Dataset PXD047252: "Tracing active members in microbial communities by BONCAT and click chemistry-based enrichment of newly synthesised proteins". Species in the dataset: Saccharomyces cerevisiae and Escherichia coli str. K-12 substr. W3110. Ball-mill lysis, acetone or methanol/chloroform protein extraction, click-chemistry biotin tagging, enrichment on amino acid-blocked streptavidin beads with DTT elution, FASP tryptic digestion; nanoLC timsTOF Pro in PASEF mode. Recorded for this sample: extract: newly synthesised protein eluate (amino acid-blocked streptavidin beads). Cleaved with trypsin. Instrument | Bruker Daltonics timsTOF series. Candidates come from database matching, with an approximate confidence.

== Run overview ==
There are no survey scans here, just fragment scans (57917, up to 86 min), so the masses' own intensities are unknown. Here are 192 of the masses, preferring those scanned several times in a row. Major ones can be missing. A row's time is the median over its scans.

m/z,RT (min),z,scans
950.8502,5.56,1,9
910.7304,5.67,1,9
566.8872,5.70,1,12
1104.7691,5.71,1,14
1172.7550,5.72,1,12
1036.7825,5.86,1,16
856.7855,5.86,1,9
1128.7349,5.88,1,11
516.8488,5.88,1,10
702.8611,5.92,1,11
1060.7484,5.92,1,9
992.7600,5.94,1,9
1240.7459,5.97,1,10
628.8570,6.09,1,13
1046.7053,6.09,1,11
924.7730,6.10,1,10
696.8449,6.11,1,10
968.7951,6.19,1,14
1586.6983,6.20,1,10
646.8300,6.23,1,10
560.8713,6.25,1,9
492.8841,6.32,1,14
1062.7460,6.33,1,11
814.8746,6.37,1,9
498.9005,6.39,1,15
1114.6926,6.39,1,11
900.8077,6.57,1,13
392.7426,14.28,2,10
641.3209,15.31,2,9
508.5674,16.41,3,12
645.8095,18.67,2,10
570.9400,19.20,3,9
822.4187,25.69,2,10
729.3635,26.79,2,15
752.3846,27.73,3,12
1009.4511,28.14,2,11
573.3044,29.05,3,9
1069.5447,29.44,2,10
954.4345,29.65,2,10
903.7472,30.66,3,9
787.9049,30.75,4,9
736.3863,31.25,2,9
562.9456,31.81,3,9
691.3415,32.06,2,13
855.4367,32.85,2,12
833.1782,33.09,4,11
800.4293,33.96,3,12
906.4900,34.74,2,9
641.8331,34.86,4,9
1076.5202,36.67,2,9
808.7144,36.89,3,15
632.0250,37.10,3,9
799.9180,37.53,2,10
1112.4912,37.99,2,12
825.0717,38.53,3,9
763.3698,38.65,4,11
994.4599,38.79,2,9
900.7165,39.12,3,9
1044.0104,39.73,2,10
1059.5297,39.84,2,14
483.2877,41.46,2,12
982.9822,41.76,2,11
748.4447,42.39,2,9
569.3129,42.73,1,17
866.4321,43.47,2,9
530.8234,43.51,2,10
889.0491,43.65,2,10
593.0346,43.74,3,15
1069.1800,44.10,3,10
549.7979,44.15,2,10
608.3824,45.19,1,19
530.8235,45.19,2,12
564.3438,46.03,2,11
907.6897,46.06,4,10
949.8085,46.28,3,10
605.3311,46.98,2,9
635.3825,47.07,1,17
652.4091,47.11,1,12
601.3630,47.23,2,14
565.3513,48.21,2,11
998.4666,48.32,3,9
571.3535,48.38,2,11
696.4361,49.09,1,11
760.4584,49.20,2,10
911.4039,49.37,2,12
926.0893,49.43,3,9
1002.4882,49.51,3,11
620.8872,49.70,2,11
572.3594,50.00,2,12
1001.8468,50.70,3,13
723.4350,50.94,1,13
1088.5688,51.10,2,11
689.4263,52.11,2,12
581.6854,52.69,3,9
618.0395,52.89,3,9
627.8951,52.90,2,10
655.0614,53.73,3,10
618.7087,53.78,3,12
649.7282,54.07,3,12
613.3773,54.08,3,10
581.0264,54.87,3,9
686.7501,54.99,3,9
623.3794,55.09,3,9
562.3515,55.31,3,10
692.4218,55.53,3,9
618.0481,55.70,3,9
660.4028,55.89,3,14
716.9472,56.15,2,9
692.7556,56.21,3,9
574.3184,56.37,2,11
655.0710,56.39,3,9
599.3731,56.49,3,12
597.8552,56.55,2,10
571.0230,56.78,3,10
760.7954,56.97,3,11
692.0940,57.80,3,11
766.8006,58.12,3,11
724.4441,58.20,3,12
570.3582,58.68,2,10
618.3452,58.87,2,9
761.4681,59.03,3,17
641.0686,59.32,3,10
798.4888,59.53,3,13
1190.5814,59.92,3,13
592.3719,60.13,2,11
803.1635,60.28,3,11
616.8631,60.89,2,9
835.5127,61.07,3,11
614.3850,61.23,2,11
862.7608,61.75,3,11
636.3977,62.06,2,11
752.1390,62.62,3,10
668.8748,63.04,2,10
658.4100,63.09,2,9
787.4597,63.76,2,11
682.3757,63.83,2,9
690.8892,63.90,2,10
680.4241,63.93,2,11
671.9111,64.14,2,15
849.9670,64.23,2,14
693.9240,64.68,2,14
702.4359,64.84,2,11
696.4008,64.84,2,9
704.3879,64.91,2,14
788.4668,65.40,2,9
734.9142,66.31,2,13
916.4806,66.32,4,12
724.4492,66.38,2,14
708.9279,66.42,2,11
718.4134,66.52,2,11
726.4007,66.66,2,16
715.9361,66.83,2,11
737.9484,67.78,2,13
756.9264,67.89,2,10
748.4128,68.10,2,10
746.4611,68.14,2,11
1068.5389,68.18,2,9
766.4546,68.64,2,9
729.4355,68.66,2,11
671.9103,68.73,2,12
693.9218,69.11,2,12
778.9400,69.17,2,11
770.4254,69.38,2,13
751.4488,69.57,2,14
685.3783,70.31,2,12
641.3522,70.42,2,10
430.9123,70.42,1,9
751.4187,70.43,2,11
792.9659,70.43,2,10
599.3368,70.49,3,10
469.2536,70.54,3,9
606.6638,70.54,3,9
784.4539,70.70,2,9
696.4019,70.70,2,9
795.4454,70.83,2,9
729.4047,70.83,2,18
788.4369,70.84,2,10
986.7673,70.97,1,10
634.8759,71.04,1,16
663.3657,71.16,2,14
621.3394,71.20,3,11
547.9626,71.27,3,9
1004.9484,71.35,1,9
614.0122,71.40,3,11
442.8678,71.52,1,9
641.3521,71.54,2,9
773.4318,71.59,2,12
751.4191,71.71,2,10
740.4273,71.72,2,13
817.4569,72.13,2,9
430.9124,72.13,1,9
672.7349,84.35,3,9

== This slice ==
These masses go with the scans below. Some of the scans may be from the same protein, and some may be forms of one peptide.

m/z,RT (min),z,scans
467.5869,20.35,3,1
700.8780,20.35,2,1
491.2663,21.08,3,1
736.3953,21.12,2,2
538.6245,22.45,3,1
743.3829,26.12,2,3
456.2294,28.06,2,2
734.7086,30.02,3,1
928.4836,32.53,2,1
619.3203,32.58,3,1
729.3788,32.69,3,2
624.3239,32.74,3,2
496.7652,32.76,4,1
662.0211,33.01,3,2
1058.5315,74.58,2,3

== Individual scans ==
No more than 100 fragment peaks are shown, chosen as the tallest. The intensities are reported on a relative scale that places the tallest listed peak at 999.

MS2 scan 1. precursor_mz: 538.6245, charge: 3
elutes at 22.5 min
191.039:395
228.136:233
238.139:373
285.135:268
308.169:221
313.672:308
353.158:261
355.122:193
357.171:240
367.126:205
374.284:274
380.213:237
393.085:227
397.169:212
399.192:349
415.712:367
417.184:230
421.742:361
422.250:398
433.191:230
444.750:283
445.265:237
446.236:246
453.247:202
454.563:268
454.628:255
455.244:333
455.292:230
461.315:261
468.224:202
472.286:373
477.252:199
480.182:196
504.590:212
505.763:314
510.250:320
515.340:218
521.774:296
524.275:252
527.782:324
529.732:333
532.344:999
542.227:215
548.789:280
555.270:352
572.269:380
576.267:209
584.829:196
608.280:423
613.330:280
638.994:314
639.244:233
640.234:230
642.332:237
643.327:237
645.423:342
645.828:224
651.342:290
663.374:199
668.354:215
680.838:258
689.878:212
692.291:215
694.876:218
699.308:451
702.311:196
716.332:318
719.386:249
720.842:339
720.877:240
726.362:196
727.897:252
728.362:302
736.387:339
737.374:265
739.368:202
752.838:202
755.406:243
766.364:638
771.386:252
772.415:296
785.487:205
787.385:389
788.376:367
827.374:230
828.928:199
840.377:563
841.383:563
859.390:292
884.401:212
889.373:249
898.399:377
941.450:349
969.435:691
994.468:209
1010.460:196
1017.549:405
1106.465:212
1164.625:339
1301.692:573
Plausible peptides:
* AAAVHFEDQLASVKK (99%)
Peak annotations:
y4: 461.315
y5: 532.344
y11-18^2: 642.332
y6: 645.423
y11^2: 651.342
b7: 726.362
y13-17^2: 727.897
y13^2: 736.387
b8: 841.383
a9: 941.450
b9: 969.435
y9: 1017.549
y10: 1164.625
y11: 1301.692

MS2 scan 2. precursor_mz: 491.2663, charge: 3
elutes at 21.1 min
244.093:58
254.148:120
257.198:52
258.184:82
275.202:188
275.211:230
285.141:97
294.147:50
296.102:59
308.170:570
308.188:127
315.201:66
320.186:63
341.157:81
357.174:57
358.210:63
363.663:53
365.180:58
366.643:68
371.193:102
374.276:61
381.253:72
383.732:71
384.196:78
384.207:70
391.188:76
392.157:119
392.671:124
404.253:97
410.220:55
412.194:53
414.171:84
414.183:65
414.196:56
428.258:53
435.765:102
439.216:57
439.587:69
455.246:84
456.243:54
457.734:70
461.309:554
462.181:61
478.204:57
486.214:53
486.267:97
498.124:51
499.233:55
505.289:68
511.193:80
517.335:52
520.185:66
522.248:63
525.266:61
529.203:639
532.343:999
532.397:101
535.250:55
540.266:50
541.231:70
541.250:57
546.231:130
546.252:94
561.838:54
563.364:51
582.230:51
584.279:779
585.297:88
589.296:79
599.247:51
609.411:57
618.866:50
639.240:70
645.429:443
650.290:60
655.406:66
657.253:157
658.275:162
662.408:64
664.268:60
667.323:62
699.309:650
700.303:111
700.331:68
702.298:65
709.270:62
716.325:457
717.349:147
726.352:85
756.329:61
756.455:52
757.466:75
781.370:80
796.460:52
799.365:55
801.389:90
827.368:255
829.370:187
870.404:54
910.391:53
Relative to scan 1, this peptide measures about 142.07 Da lighter. Recurring here: scan 1's y4, y5 and y6. Moved by the same mass: scan 1's b7 to 584.279 (b5 here), b8 to 699.309 (b6 here), b9 to 827.368 (b7 here).
Plausible peptides:
* AVHFEDQLASVKK (99%)
Peak annotations:
int(DQ): 244.093
y2-18: 257.198
y2-17: 258.184
y2: 275.211
b3: 308.170
int(SVK): 315.201
b6-18^2: 341.157
int(DQL): 357.174
y3: 374.276
b7^2: 414.183
b4: 455.246
y4: 461.309
int(HFED): 529.203
y5: 532.343
b10-17^2: 541.250
b5: 584.279
y6: 645.429
b6: 699.309
y7-17: 756.455
b7: 827.368

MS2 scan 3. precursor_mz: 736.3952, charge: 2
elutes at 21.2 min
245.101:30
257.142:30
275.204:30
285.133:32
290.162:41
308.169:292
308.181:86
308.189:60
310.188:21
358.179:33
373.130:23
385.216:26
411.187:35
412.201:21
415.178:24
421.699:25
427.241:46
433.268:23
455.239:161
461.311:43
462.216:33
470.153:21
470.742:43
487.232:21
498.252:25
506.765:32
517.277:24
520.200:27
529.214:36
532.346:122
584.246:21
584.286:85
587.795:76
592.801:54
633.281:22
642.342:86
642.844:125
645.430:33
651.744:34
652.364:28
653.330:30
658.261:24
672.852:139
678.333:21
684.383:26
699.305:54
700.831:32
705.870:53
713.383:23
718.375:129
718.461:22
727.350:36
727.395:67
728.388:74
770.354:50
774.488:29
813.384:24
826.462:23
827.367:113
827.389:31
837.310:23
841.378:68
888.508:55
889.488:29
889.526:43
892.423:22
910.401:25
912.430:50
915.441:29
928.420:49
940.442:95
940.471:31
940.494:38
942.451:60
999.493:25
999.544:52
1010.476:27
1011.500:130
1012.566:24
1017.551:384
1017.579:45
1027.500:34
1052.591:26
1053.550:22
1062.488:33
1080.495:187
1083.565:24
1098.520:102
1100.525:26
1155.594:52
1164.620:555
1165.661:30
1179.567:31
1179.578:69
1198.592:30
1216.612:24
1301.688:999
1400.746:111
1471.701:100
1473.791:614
The same neutral mass as scan 2, at another charge and at about the same time. The peaks in common include that scan's b4, b5, b6, b7, y2, y4, y5 and y6.
Plausible peptides:
* AVHFEDQLASVKK (99%)
Peak annotations:
y2: 275.204
int(HF): 285.133
b3-18: 290.162
b3: 308.169
a4: 427.241
b4: 455.239
y4: 461.311
b8-17^2: 462.216
int(FEDQ): 520.200
y5: 532.346
b5: 584.286
y11-18^2: 642.342
y11-17^2: 642.844
y6: 645.430
b6: 699.305
precursor-18^2: 727.395
b7: 827.367
y8: 888.508
b8: 940.442
y9-18: 999.544
b9: 1011.500
y9: 1017.551
b10-18: 1080.495
b10: 1098.520
y10: 1164.620
b11-18: 1179.578
y11: 1301.688
y12: 1400.746

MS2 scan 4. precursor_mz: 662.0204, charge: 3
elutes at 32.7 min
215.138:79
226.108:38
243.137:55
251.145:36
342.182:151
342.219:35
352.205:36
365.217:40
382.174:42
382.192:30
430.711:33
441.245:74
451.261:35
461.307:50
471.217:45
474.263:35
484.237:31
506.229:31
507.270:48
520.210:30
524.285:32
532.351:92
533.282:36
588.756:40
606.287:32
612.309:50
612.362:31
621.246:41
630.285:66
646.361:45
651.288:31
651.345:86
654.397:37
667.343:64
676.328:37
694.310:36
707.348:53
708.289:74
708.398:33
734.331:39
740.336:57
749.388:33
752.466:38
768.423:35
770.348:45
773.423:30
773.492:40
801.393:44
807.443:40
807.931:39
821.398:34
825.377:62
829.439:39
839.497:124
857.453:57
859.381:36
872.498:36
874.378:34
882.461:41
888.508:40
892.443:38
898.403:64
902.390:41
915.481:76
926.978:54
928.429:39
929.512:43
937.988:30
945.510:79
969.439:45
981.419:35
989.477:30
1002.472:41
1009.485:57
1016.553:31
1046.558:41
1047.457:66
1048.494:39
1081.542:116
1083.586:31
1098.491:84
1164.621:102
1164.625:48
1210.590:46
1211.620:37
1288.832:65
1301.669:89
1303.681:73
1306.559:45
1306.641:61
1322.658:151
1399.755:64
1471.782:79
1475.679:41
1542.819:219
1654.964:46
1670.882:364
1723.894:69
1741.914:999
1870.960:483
Relative to scan 1, this peptide measures about 370.19 Da heavier. Recurring here: that scan's y4, y5, y10, y11 and y11^2.
Plausible peptides:
* IEAGAAAVHFEDQLASVKK (99%)
Peak annotations:
a2: 215.138
b2: 243.137
y4: 461.307
y5: 532.351
b12^2: 606.287
y11^2: 651.345
y7: 773.492
y15^2: 807.443
y8: 888.508
y18-18^2: 926.978
y10: 1164.625
y11: 1301.669
y13: 1471.782
y14: 1542.819
y16: 1670.882
y17-18: 1723.894
y17: 1741.914
y18: 1870.960

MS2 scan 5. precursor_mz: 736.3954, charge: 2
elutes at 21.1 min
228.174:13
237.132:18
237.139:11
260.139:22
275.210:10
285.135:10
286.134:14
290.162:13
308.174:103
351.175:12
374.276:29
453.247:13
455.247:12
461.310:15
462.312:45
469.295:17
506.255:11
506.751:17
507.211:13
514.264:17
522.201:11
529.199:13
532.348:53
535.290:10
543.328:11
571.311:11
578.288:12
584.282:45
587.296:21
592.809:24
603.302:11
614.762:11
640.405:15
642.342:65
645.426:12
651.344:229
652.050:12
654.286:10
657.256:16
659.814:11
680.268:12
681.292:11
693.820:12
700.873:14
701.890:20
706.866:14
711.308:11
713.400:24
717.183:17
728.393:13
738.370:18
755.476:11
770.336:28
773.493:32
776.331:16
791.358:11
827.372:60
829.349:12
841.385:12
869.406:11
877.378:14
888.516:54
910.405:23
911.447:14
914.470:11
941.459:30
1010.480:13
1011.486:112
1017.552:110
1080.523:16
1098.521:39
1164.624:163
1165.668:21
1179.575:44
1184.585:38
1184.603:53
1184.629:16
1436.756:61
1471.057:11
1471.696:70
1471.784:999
The same precursor as scan 3 and at about the same time. Recurring here: that scan's b10, y2, y4, y5, y6, y8, y9 and y10.
Plausible peptides:
* AVHFEDQLASVKK (99%)
Peak annotations:
y2: 275.210
b3-18: 290.162
b3: 308.174
y3: 374.276
b4: 455.247
y4: 461.310
b9^2: 506.255
y5: 532.348
b5: 584.282
y11-18^2: 642.342
y6: 645.426
y11^2: 651.344
b6-18: 681.292
y12^2: 700.873
y7-18: 755.476
y7: 773.493
b7: 827.372
y8: 888.516
b9: 1011.486
y9: 1017.552
b10-18: 1080.523
b10: 1098.521
y10: 1164.624
b11-18: 1179.575
precursor: 1471.784

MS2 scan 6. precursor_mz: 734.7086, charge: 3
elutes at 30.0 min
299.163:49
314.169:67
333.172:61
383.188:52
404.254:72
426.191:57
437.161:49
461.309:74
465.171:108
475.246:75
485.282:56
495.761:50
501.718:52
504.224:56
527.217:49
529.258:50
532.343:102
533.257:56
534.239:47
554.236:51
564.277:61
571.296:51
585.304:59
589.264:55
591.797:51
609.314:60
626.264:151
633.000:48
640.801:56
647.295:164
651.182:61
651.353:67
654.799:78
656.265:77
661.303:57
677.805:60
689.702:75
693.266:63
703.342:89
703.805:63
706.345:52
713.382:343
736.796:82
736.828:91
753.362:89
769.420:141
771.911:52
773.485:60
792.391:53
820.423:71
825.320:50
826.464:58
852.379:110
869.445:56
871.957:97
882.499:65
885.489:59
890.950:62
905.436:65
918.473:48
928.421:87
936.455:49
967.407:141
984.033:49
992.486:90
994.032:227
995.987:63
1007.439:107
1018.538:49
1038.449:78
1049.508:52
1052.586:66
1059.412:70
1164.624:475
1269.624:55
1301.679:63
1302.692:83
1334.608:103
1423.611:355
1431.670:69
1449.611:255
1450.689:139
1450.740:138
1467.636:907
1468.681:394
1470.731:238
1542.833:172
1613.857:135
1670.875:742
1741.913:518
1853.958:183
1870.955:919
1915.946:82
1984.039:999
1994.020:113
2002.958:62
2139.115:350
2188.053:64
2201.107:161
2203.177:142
Against scan 4, the neutral mass is about 218.06 Da heavier. Recurring here: scan 4's y5, y7, y10, y11, y14, y16, y17 and y18.
Plausible peptides:
* AM[Oxidation]IEAGAAAVHFEDQLASVKK (99%)
Peak annotations:
int(IEA): 314.169
y4: 461.309
y5: 532.343
b6: 589.264
y14^2: 771.911
y7: 773.485
y10: 1164.624
y11: 1301.679
y11+i: 1302.692
y14: 1542.833
y15: 1613.857
y16: 1670.875
y17: 1741.913
y18: 1870.955
y19: 1984.039

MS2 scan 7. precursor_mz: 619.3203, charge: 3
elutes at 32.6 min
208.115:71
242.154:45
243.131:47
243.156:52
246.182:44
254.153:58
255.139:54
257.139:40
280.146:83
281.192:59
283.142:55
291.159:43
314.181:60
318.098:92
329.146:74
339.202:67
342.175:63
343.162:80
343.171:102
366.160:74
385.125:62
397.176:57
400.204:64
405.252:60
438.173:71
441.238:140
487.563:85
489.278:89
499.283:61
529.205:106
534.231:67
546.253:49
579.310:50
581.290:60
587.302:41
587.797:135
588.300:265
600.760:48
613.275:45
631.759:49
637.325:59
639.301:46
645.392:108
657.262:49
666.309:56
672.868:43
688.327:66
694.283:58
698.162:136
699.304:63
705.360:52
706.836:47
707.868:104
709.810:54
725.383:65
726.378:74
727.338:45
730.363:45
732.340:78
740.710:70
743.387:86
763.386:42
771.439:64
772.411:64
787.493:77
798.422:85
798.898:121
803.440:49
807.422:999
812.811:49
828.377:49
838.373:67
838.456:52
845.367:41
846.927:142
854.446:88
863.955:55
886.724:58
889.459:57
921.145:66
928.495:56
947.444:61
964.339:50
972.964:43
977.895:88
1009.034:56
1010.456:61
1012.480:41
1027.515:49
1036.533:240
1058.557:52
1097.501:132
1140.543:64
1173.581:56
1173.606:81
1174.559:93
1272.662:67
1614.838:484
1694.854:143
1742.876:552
Relative to scan 4, the neutral mass is about 128.10 Da lighter. Recurring here: that scan's b2. Shifted by that mass, divided by the ion's charge: scan 4's y7 to 645.392 (y6 here), y10 to 1036.533 (y9 here), y11 to 1173.581 (y10 here), y11^2 to 587.302 (y10^2 here), y15^2 to 743.387 (y14^2 here).
Plausible peptides:
* IEAGAAAVHFEDQLASVK (99%)
Peak annotations:
b2: 243.131
y2: 246.182
int(EAGA): 329.146
int(HFED): 529.205
y10^2: 587.302
y6: 645.392
y13^2: 707.868
y14^2: 743.387
y15-17^2: 763.386
y16-18^2: 798.422
y16-17^2: 798.898
y16^2: 807.422
b17-17^2: 846.927
y8: 889.459
y9: 1036.533
y10: 1173.581
y11: 1272.662
y17: 1742.876

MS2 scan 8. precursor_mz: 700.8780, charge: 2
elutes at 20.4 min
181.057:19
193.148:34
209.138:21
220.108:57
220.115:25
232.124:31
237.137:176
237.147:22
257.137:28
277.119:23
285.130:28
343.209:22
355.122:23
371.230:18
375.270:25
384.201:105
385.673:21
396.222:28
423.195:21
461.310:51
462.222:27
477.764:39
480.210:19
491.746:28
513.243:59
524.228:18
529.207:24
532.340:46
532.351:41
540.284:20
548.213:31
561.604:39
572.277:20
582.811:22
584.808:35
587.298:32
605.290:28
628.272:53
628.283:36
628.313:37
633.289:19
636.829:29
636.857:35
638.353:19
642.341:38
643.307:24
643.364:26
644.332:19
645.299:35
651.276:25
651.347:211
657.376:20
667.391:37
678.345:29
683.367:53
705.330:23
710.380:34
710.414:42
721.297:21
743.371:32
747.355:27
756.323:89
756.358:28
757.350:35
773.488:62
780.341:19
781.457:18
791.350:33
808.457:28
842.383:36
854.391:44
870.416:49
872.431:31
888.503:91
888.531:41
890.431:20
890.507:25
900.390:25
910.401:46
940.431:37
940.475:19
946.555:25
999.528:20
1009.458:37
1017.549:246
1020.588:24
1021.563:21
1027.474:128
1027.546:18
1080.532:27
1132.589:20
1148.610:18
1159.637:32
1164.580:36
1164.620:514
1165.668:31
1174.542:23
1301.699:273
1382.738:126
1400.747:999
Against scan 3, the neutral mass is about 71.03 Da lighter. The peaks in common include that scan's y4, y5, y8, y9, y10 and y11. Shifted by that mass: scan 3's b3 to 237.137 (b2 here), b4 to 384.201 (b3 here), b5 to 513.243 (b4 here), b6 to 628.272 (b5 here), b7 to 756.323 (b6 here).
Plausible peptides:
* VHFEDQLASVKK (99%)
Peak annotations:
a2: 209.138
b2: 237.137
int(FE): 277.119
int(LASV): 371.230
b3: 384.201
y4: 461.310
b8-17^2: 462.222
b4: 513.243
y5: 532.340
y10^2: 582.811
b5: 628.272
y11-18^2: 642.341
y11^2: 651.347
b6: 756.323
y7: 773.488
y8: 888.503
y9-18: 999.528
b9-18: 1009.458
y9: 1017.549
b9: 1027.474
y10: 1164.620
y11: 1301.699
precursor: 1400.747

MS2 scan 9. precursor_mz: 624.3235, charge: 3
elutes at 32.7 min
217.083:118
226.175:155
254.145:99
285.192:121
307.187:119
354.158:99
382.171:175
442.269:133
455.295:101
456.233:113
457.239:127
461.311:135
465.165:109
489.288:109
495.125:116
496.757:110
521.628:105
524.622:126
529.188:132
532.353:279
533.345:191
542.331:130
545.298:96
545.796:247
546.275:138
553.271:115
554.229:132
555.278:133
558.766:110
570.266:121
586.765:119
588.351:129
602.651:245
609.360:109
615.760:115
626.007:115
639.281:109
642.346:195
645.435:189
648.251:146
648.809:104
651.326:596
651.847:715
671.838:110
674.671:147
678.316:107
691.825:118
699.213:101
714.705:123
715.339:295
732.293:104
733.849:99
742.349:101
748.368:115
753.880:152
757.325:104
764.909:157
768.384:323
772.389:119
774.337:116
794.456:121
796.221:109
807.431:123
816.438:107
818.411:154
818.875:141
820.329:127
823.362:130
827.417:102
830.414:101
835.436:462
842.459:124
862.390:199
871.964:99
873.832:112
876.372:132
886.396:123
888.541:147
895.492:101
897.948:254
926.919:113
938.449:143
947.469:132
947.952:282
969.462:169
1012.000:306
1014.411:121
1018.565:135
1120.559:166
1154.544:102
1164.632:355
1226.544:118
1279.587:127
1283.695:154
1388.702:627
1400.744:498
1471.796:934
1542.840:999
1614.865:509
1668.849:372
Against scan 4, this peptide measures about 113.09 Da lighter. Recurring here: scan 4's y4, y5, y10, y13, y14 and y15^2.
Plausible peptides:
* EAGAAAVHFEDQLASVKK (55%)
* something else (45%)
Peak annotations:
b5-18: 382.171
y4: 461.311
y5: 532.353
y11-18^2: 642.346
y6: 645.435
y15^2: 807.431
y10: 1164.632
b12: 1226.544
y11-18: 1283.695
y12: 1400.744
y13: 1471.796
y14: 1542.840

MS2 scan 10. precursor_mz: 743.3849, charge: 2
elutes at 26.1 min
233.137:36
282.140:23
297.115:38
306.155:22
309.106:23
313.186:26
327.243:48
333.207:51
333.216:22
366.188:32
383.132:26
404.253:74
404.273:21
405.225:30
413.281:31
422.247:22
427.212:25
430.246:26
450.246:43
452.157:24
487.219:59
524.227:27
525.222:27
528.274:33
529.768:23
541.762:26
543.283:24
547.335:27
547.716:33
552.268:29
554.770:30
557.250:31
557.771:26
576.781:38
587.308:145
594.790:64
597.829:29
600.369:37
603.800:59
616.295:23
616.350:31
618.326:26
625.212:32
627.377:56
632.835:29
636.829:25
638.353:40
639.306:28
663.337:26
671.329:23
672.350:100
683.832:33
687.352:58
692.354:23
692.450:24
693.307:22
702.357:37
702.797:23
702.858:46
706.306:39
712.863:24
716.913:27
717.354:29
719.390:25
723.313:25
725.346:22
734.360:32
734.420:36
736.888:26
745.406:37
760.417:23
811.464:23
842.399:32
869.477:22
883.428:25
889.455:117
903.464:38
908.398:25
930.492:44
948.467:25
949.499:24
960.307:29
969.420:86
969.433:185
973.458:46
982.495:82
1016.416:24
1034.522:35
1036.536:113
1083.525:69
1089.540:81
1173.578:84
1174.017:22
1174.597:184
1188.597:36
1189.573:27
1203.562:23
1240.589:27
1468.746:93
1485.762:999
Compared with scan 1, the neutral mass is about 128.10 Da lighter. Recurring here: scan 1's b9. Shifted by that mass: that scan's y4 to 333.216 (y3 here), y5 to 404.253 (y4 here), y9 to 889.455 (y8 here), y10 to 1036.536 (y9 here), y11 to 1173.578 (y10 here).
Plausible peptides:
* AAAVHFEDQLASVK (99%)
Peak annotations:
b4: 313.186
y3: 333.216
y4: 404.253
a5: 422.247
b5: 450.246
b10^2: 541.762
y10^2: 587.308
y6-18: 627.377
y11^2: 636.829
y12-18^2: 663.337
y12^2: 672.350
y7: 760.417
y8: 889.455
b9: 969.433
y9: 1036.536
y10: 1173.578
b12: 1240.589
precursor: 1485.762

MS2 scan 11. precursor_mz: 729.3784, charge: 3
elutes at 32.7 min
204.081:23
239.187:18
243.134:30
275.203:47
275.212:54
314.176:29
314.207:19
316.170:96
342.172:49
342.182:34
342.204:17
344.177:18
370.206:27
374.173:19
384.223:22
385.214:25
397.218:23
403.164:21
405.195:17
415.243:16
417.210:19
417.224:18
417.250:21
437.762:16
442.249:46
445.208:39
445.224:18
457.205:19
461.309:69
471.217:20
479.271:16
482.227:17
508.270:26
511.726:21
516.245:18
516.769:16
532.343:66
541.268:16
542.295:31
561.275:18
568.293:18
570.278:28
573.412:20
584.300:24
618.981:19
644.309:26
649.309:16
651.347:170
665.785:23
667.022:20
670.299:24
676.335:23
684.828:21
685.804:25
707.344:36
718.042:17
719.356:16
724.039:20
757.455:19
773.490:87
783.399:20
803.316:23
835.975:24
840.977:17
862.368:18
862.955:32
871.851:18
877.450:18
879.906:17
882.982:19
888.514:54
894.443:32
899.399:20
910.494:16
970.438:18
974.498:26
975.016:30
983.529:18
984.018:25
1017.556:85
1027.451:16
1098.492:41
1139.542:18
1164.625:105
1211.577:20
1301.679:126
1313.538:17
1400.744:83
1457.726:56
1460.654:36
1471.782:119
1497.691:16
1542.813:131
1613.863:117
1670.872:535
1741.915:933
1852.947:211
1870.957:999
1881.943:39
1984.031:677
Compared with scan 6, this peptide measures about 15.99 Da lighter. The peaks in common include that scan's y10, y11, y14, y15, y16, y17, y18 and y19.
Plausible peptides:
* AMIEAGAAAVHFEDQLASVKK (99%)
Peak annotations:
int(IE): 243.134
y2: 275.212
y6-18^2: 314.207
b3: 316.170
int(MIE): 374.173
b4: 445.208
y4: 461.309
b5: 516.245
y5: 532.343
b7: 644.309
y11^2: 651.347
y7: 773.490
y17-17^2: 862.955
y8: 888.514
y19-18^2: 983.529
y19-17^2: 984.018
y9: 1017.556
y10: 1164.625
y11: 1301.679
y12: 1400.744
y13: 1471.782
y14: 1542.813
y15: 1613.863
y16: 1670.872
y17: 1741.915
y18-18: 1852.947
y18: 1870.957
y19: 1984.031

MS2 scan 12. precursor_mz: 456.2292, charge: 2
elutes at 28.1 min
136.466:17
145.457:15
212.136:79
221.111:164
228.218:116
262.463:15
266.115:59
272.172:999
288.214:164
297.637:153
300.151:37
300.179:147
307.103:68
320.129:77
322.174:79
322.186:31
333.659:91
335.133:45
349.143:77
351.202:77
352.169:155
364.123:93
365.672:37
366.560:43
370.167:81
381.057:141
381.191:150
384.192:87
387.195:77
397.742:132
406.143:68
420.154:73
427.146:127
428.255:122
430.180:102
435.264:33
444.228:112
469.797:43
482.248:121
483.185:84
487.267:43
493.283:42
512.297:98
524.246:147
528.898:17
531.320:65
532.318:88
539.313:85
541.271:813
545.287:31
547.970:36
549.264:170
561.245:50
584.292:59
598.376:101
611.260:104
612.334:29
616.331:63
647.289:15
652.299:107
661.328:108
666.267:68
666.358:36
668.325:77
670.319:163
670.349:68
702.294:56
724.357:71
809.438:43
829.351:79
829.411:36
Plausible peptides:
* AGIEPGDPR (99%)
Peak annotations:
y2: 272.172
y3-17: 370.167
y3: 387.195
y4: 444.228
y5-17: 524.246
y5: 541.271
y6-18: 652.299
y6: 670.319

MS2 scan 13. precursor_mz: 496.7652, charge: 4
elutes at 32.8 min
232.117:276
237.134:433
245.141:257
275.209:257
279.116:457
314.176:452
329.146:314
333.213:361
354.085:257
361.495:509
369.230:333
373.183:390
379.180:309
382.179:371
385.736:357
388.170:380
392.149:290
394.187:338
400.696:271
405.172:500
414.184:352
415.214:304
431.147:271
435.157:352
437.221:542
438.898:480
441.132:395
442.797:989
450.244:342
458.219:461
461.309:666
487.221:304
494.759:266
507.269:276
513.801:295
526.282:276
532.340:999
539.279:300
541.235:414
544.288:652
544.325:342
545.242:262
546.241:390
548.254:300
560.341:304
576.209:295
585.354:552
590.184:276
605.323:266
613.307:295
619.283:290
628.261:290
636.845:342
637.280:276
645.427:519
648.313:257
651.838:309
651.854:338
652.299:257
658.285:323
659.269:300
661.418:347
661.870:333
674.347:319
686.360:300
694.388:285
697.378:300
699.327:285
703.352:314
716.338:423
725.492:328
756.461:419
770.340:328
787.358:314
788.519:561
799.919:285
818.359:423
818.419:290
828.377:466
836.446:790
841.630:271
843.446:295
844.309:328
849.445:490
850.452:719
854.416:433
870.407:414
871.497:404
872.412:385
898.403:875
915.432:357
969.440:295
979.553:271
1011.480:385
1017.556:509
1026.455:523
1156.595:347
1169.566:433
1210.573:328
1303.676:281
Compared with scan 11, this peptide measures about 202.08 Da lighter. Recurring here: scan 11's y2, y4, y5 and y9.
Plausible peptides:
* IEAGAAAVHFEDQLASVKK (75%)
* something else (25%)
Peak annotations:
y2: 275.209
b3: 314.176
y4: 461.309
y5: 532.340
y6: 645.427
y7-17: 756.461
y8-17: 871.497
y9: 1017.556

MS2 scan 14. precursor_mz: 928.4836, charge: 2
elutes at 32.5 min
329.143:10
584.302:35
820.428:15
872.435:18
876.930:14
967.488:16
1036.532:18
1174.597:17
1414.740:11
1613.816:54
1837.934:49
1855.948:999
Compared with scan 4, this peptide measures about 128.09 Da lighter. Moved by the same mass: that scan's y10 to 1036.532 (y9 here), y14 to 1414.740 (y13 here), y17 to 1613.816 (y16 here).
Plausible peptides:
* IEAGAAAVHFEDQLASVK (90%)
Peak annotations:
b7: 584.302
b9: 820.428
y8-17: 872.435
b10: 967.488
y9: 1036.532
y13: 1414.740
y16: 1613.816
precursor: 1855.948

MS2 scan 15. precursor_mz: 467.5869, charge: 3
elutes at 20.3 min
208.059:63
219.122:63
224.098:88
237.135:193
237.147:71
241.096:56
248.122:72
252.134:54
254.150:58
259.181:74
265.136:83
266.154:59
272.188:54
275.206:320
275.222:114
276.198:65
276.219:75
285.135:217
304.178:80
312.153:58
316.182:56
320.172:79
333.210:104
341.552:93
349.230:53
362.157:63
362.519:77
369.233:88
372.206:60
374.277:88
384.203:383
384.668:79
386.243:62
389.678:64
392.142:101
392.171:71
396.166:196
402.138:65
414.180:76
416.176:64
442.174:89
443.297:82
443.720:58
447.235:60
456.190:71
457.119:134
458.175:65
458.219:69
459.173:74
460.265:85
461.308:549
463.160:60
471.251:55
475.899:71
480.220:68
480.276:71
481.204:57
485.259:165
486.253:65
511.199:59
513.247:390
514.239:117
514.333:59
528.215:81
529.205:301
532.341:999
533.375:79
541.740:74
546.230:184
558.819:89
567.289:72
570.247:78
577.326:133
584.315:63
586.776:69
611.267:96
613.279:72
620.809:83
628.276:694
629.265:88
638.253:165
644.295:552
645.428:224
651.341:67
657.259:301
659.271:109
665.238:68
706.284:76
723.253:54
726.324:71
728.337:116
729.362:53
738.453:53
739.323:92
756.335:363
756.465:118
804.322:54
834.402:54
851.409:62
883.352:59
Same neutral mass as scan 8, at another charge and at about the same time. Recurring here: scan 8's b2, b3, b4, b5, b6, y4, y5 and y11^2.
Plausible peptides:
* VHFEDQLASVKK (99%)
Peak annotations:
b2-18: 219.122
b2: 237.135
b4-18^2: 248.122
y2: 275.206
y3: 374.277
b3: 384.203
int(HFE-18): 396.166
int(HFE): 414.180
y4-18: 443.297
y4: 461.308
b4: 513.247
b9^2: 514.239
y5-18: 514.333
int(HFED): 529.205
y5: 532.341
b5: 628.276
y6: 645.428
y11^2: 651.341
a6: 728.337
b6: 756.335
y7-17: 756.465
b7-18: 851.409

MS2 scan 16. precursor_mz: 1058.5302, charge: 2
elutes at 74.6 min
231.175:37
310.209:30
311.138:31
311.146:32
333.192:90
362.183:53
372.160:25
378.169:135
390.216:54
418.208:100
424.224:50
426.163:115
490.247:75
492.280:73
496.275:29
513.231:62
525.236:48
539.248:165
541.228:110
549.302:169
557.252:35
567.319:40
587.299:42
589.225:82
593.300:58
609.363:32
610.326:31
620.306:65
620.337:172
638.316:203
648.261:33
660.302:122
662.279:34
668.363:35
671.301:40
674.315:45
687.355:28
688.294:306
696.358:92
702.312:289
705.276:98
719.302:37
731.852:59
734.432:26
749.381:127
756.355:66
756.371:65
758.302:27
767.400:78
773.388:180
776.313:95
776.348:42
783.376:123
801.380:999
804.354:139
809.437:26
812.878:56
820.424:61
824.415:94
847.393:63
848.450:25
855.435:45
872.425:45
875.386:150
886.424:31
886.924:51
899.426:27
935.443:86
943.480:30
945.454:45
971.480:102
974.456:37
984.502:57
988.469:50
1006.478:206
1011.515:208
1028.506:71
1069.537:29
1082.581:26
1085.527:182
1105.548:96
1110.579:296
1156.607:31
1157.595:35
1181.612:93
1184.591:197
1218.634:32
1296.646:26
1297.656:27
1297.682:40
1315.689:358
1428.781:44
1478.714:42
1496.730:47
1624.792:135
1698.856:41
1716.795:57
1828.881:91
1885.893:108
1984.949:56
Plausible peptides:
* YVDYFLPIVADAEAGFGGVL (99%)
Peak annotations:
int(PIV): 310.209
int(YF): 311.138
b3: 378.169
int(YFL): 424.224
int(DYF): 426.163
y5: 492.280
int(PIVAD): 496.275
a4: 513.231
int(VDYF): 525.236
int(DYFL): 539.248
b4: 541.228
y6: 549.302
y7: 620.337
a5: 660.302
b5: 688.294
y8: 749.381
a6: 773.388
b6-18: 783.376
b6: 801.380
y9: 820.424
y10: 935.443
y11-18: 988.469
y11: 1006.478
b8: 1011.515
y12: 1105.548
b9: 1110.579
b10: 1181.612
y13: 1218.634
b11: 1296.646
b11+i: 1297.656
y14-18: 1297.682
y14: 1315.689
y15: 1428.781
b13-18: 1478.714
b13: 1496.730
b15: 1624.792
b17: 1828.881
b18: 1885.893
b19: 1984.949

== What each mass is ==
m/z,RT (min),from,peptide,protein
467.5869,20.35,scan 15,VHFEDQLASVKK,aceA
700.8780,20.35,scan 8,VHFEDQLASVKK,aceA
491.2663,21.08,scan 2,AVHFEDQLASVKK,aceA
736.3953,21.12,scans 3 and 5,AVHFEDQLASVKK,aceA
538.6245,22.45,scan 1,AAAVHFEDQLASVKK,aceA
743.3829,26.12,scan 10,AAAVHFEDQLASVK,aceA
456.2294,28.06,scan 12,AGIEPGDPR,aceA
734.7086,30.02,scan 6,AM[Oxidation]IEAGAAAVHFEDQLASVKK,aceA
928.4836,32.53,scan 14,IEAGAAAVHFEDQLASVK,aceA
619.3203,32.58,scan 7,IEAGAAAVHFEDQLASVK,aceA
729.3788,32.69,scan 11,AMIEAGAAAVHFEDQLASVKK,aceA
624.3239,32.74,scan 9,EAGAAAVHFEDQLASVKK (uncertain),"aceA, if the peptide is right"
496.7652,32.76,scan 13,IEAGAAAVHFEDQLASVKK (uncertain),"aceA, if the peptide is right"
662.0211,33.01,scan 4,IEAGAAAVHFEDQLASVKK,aceA
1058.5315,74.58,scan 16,YVDYFLPIVADAEAGFGGVL,aceA

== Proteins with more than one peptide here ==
- Scans 1, 2, 3, 4, 5, 6, 7, 8, 10, 11, 12, 14, 15 and 16: 9 peptides of Isocitrate lyase (aceA, P0A9G6). These scans cover residues 138-166 and 174-194 of its 434 residues. Scans 9 and 13 may belong here too.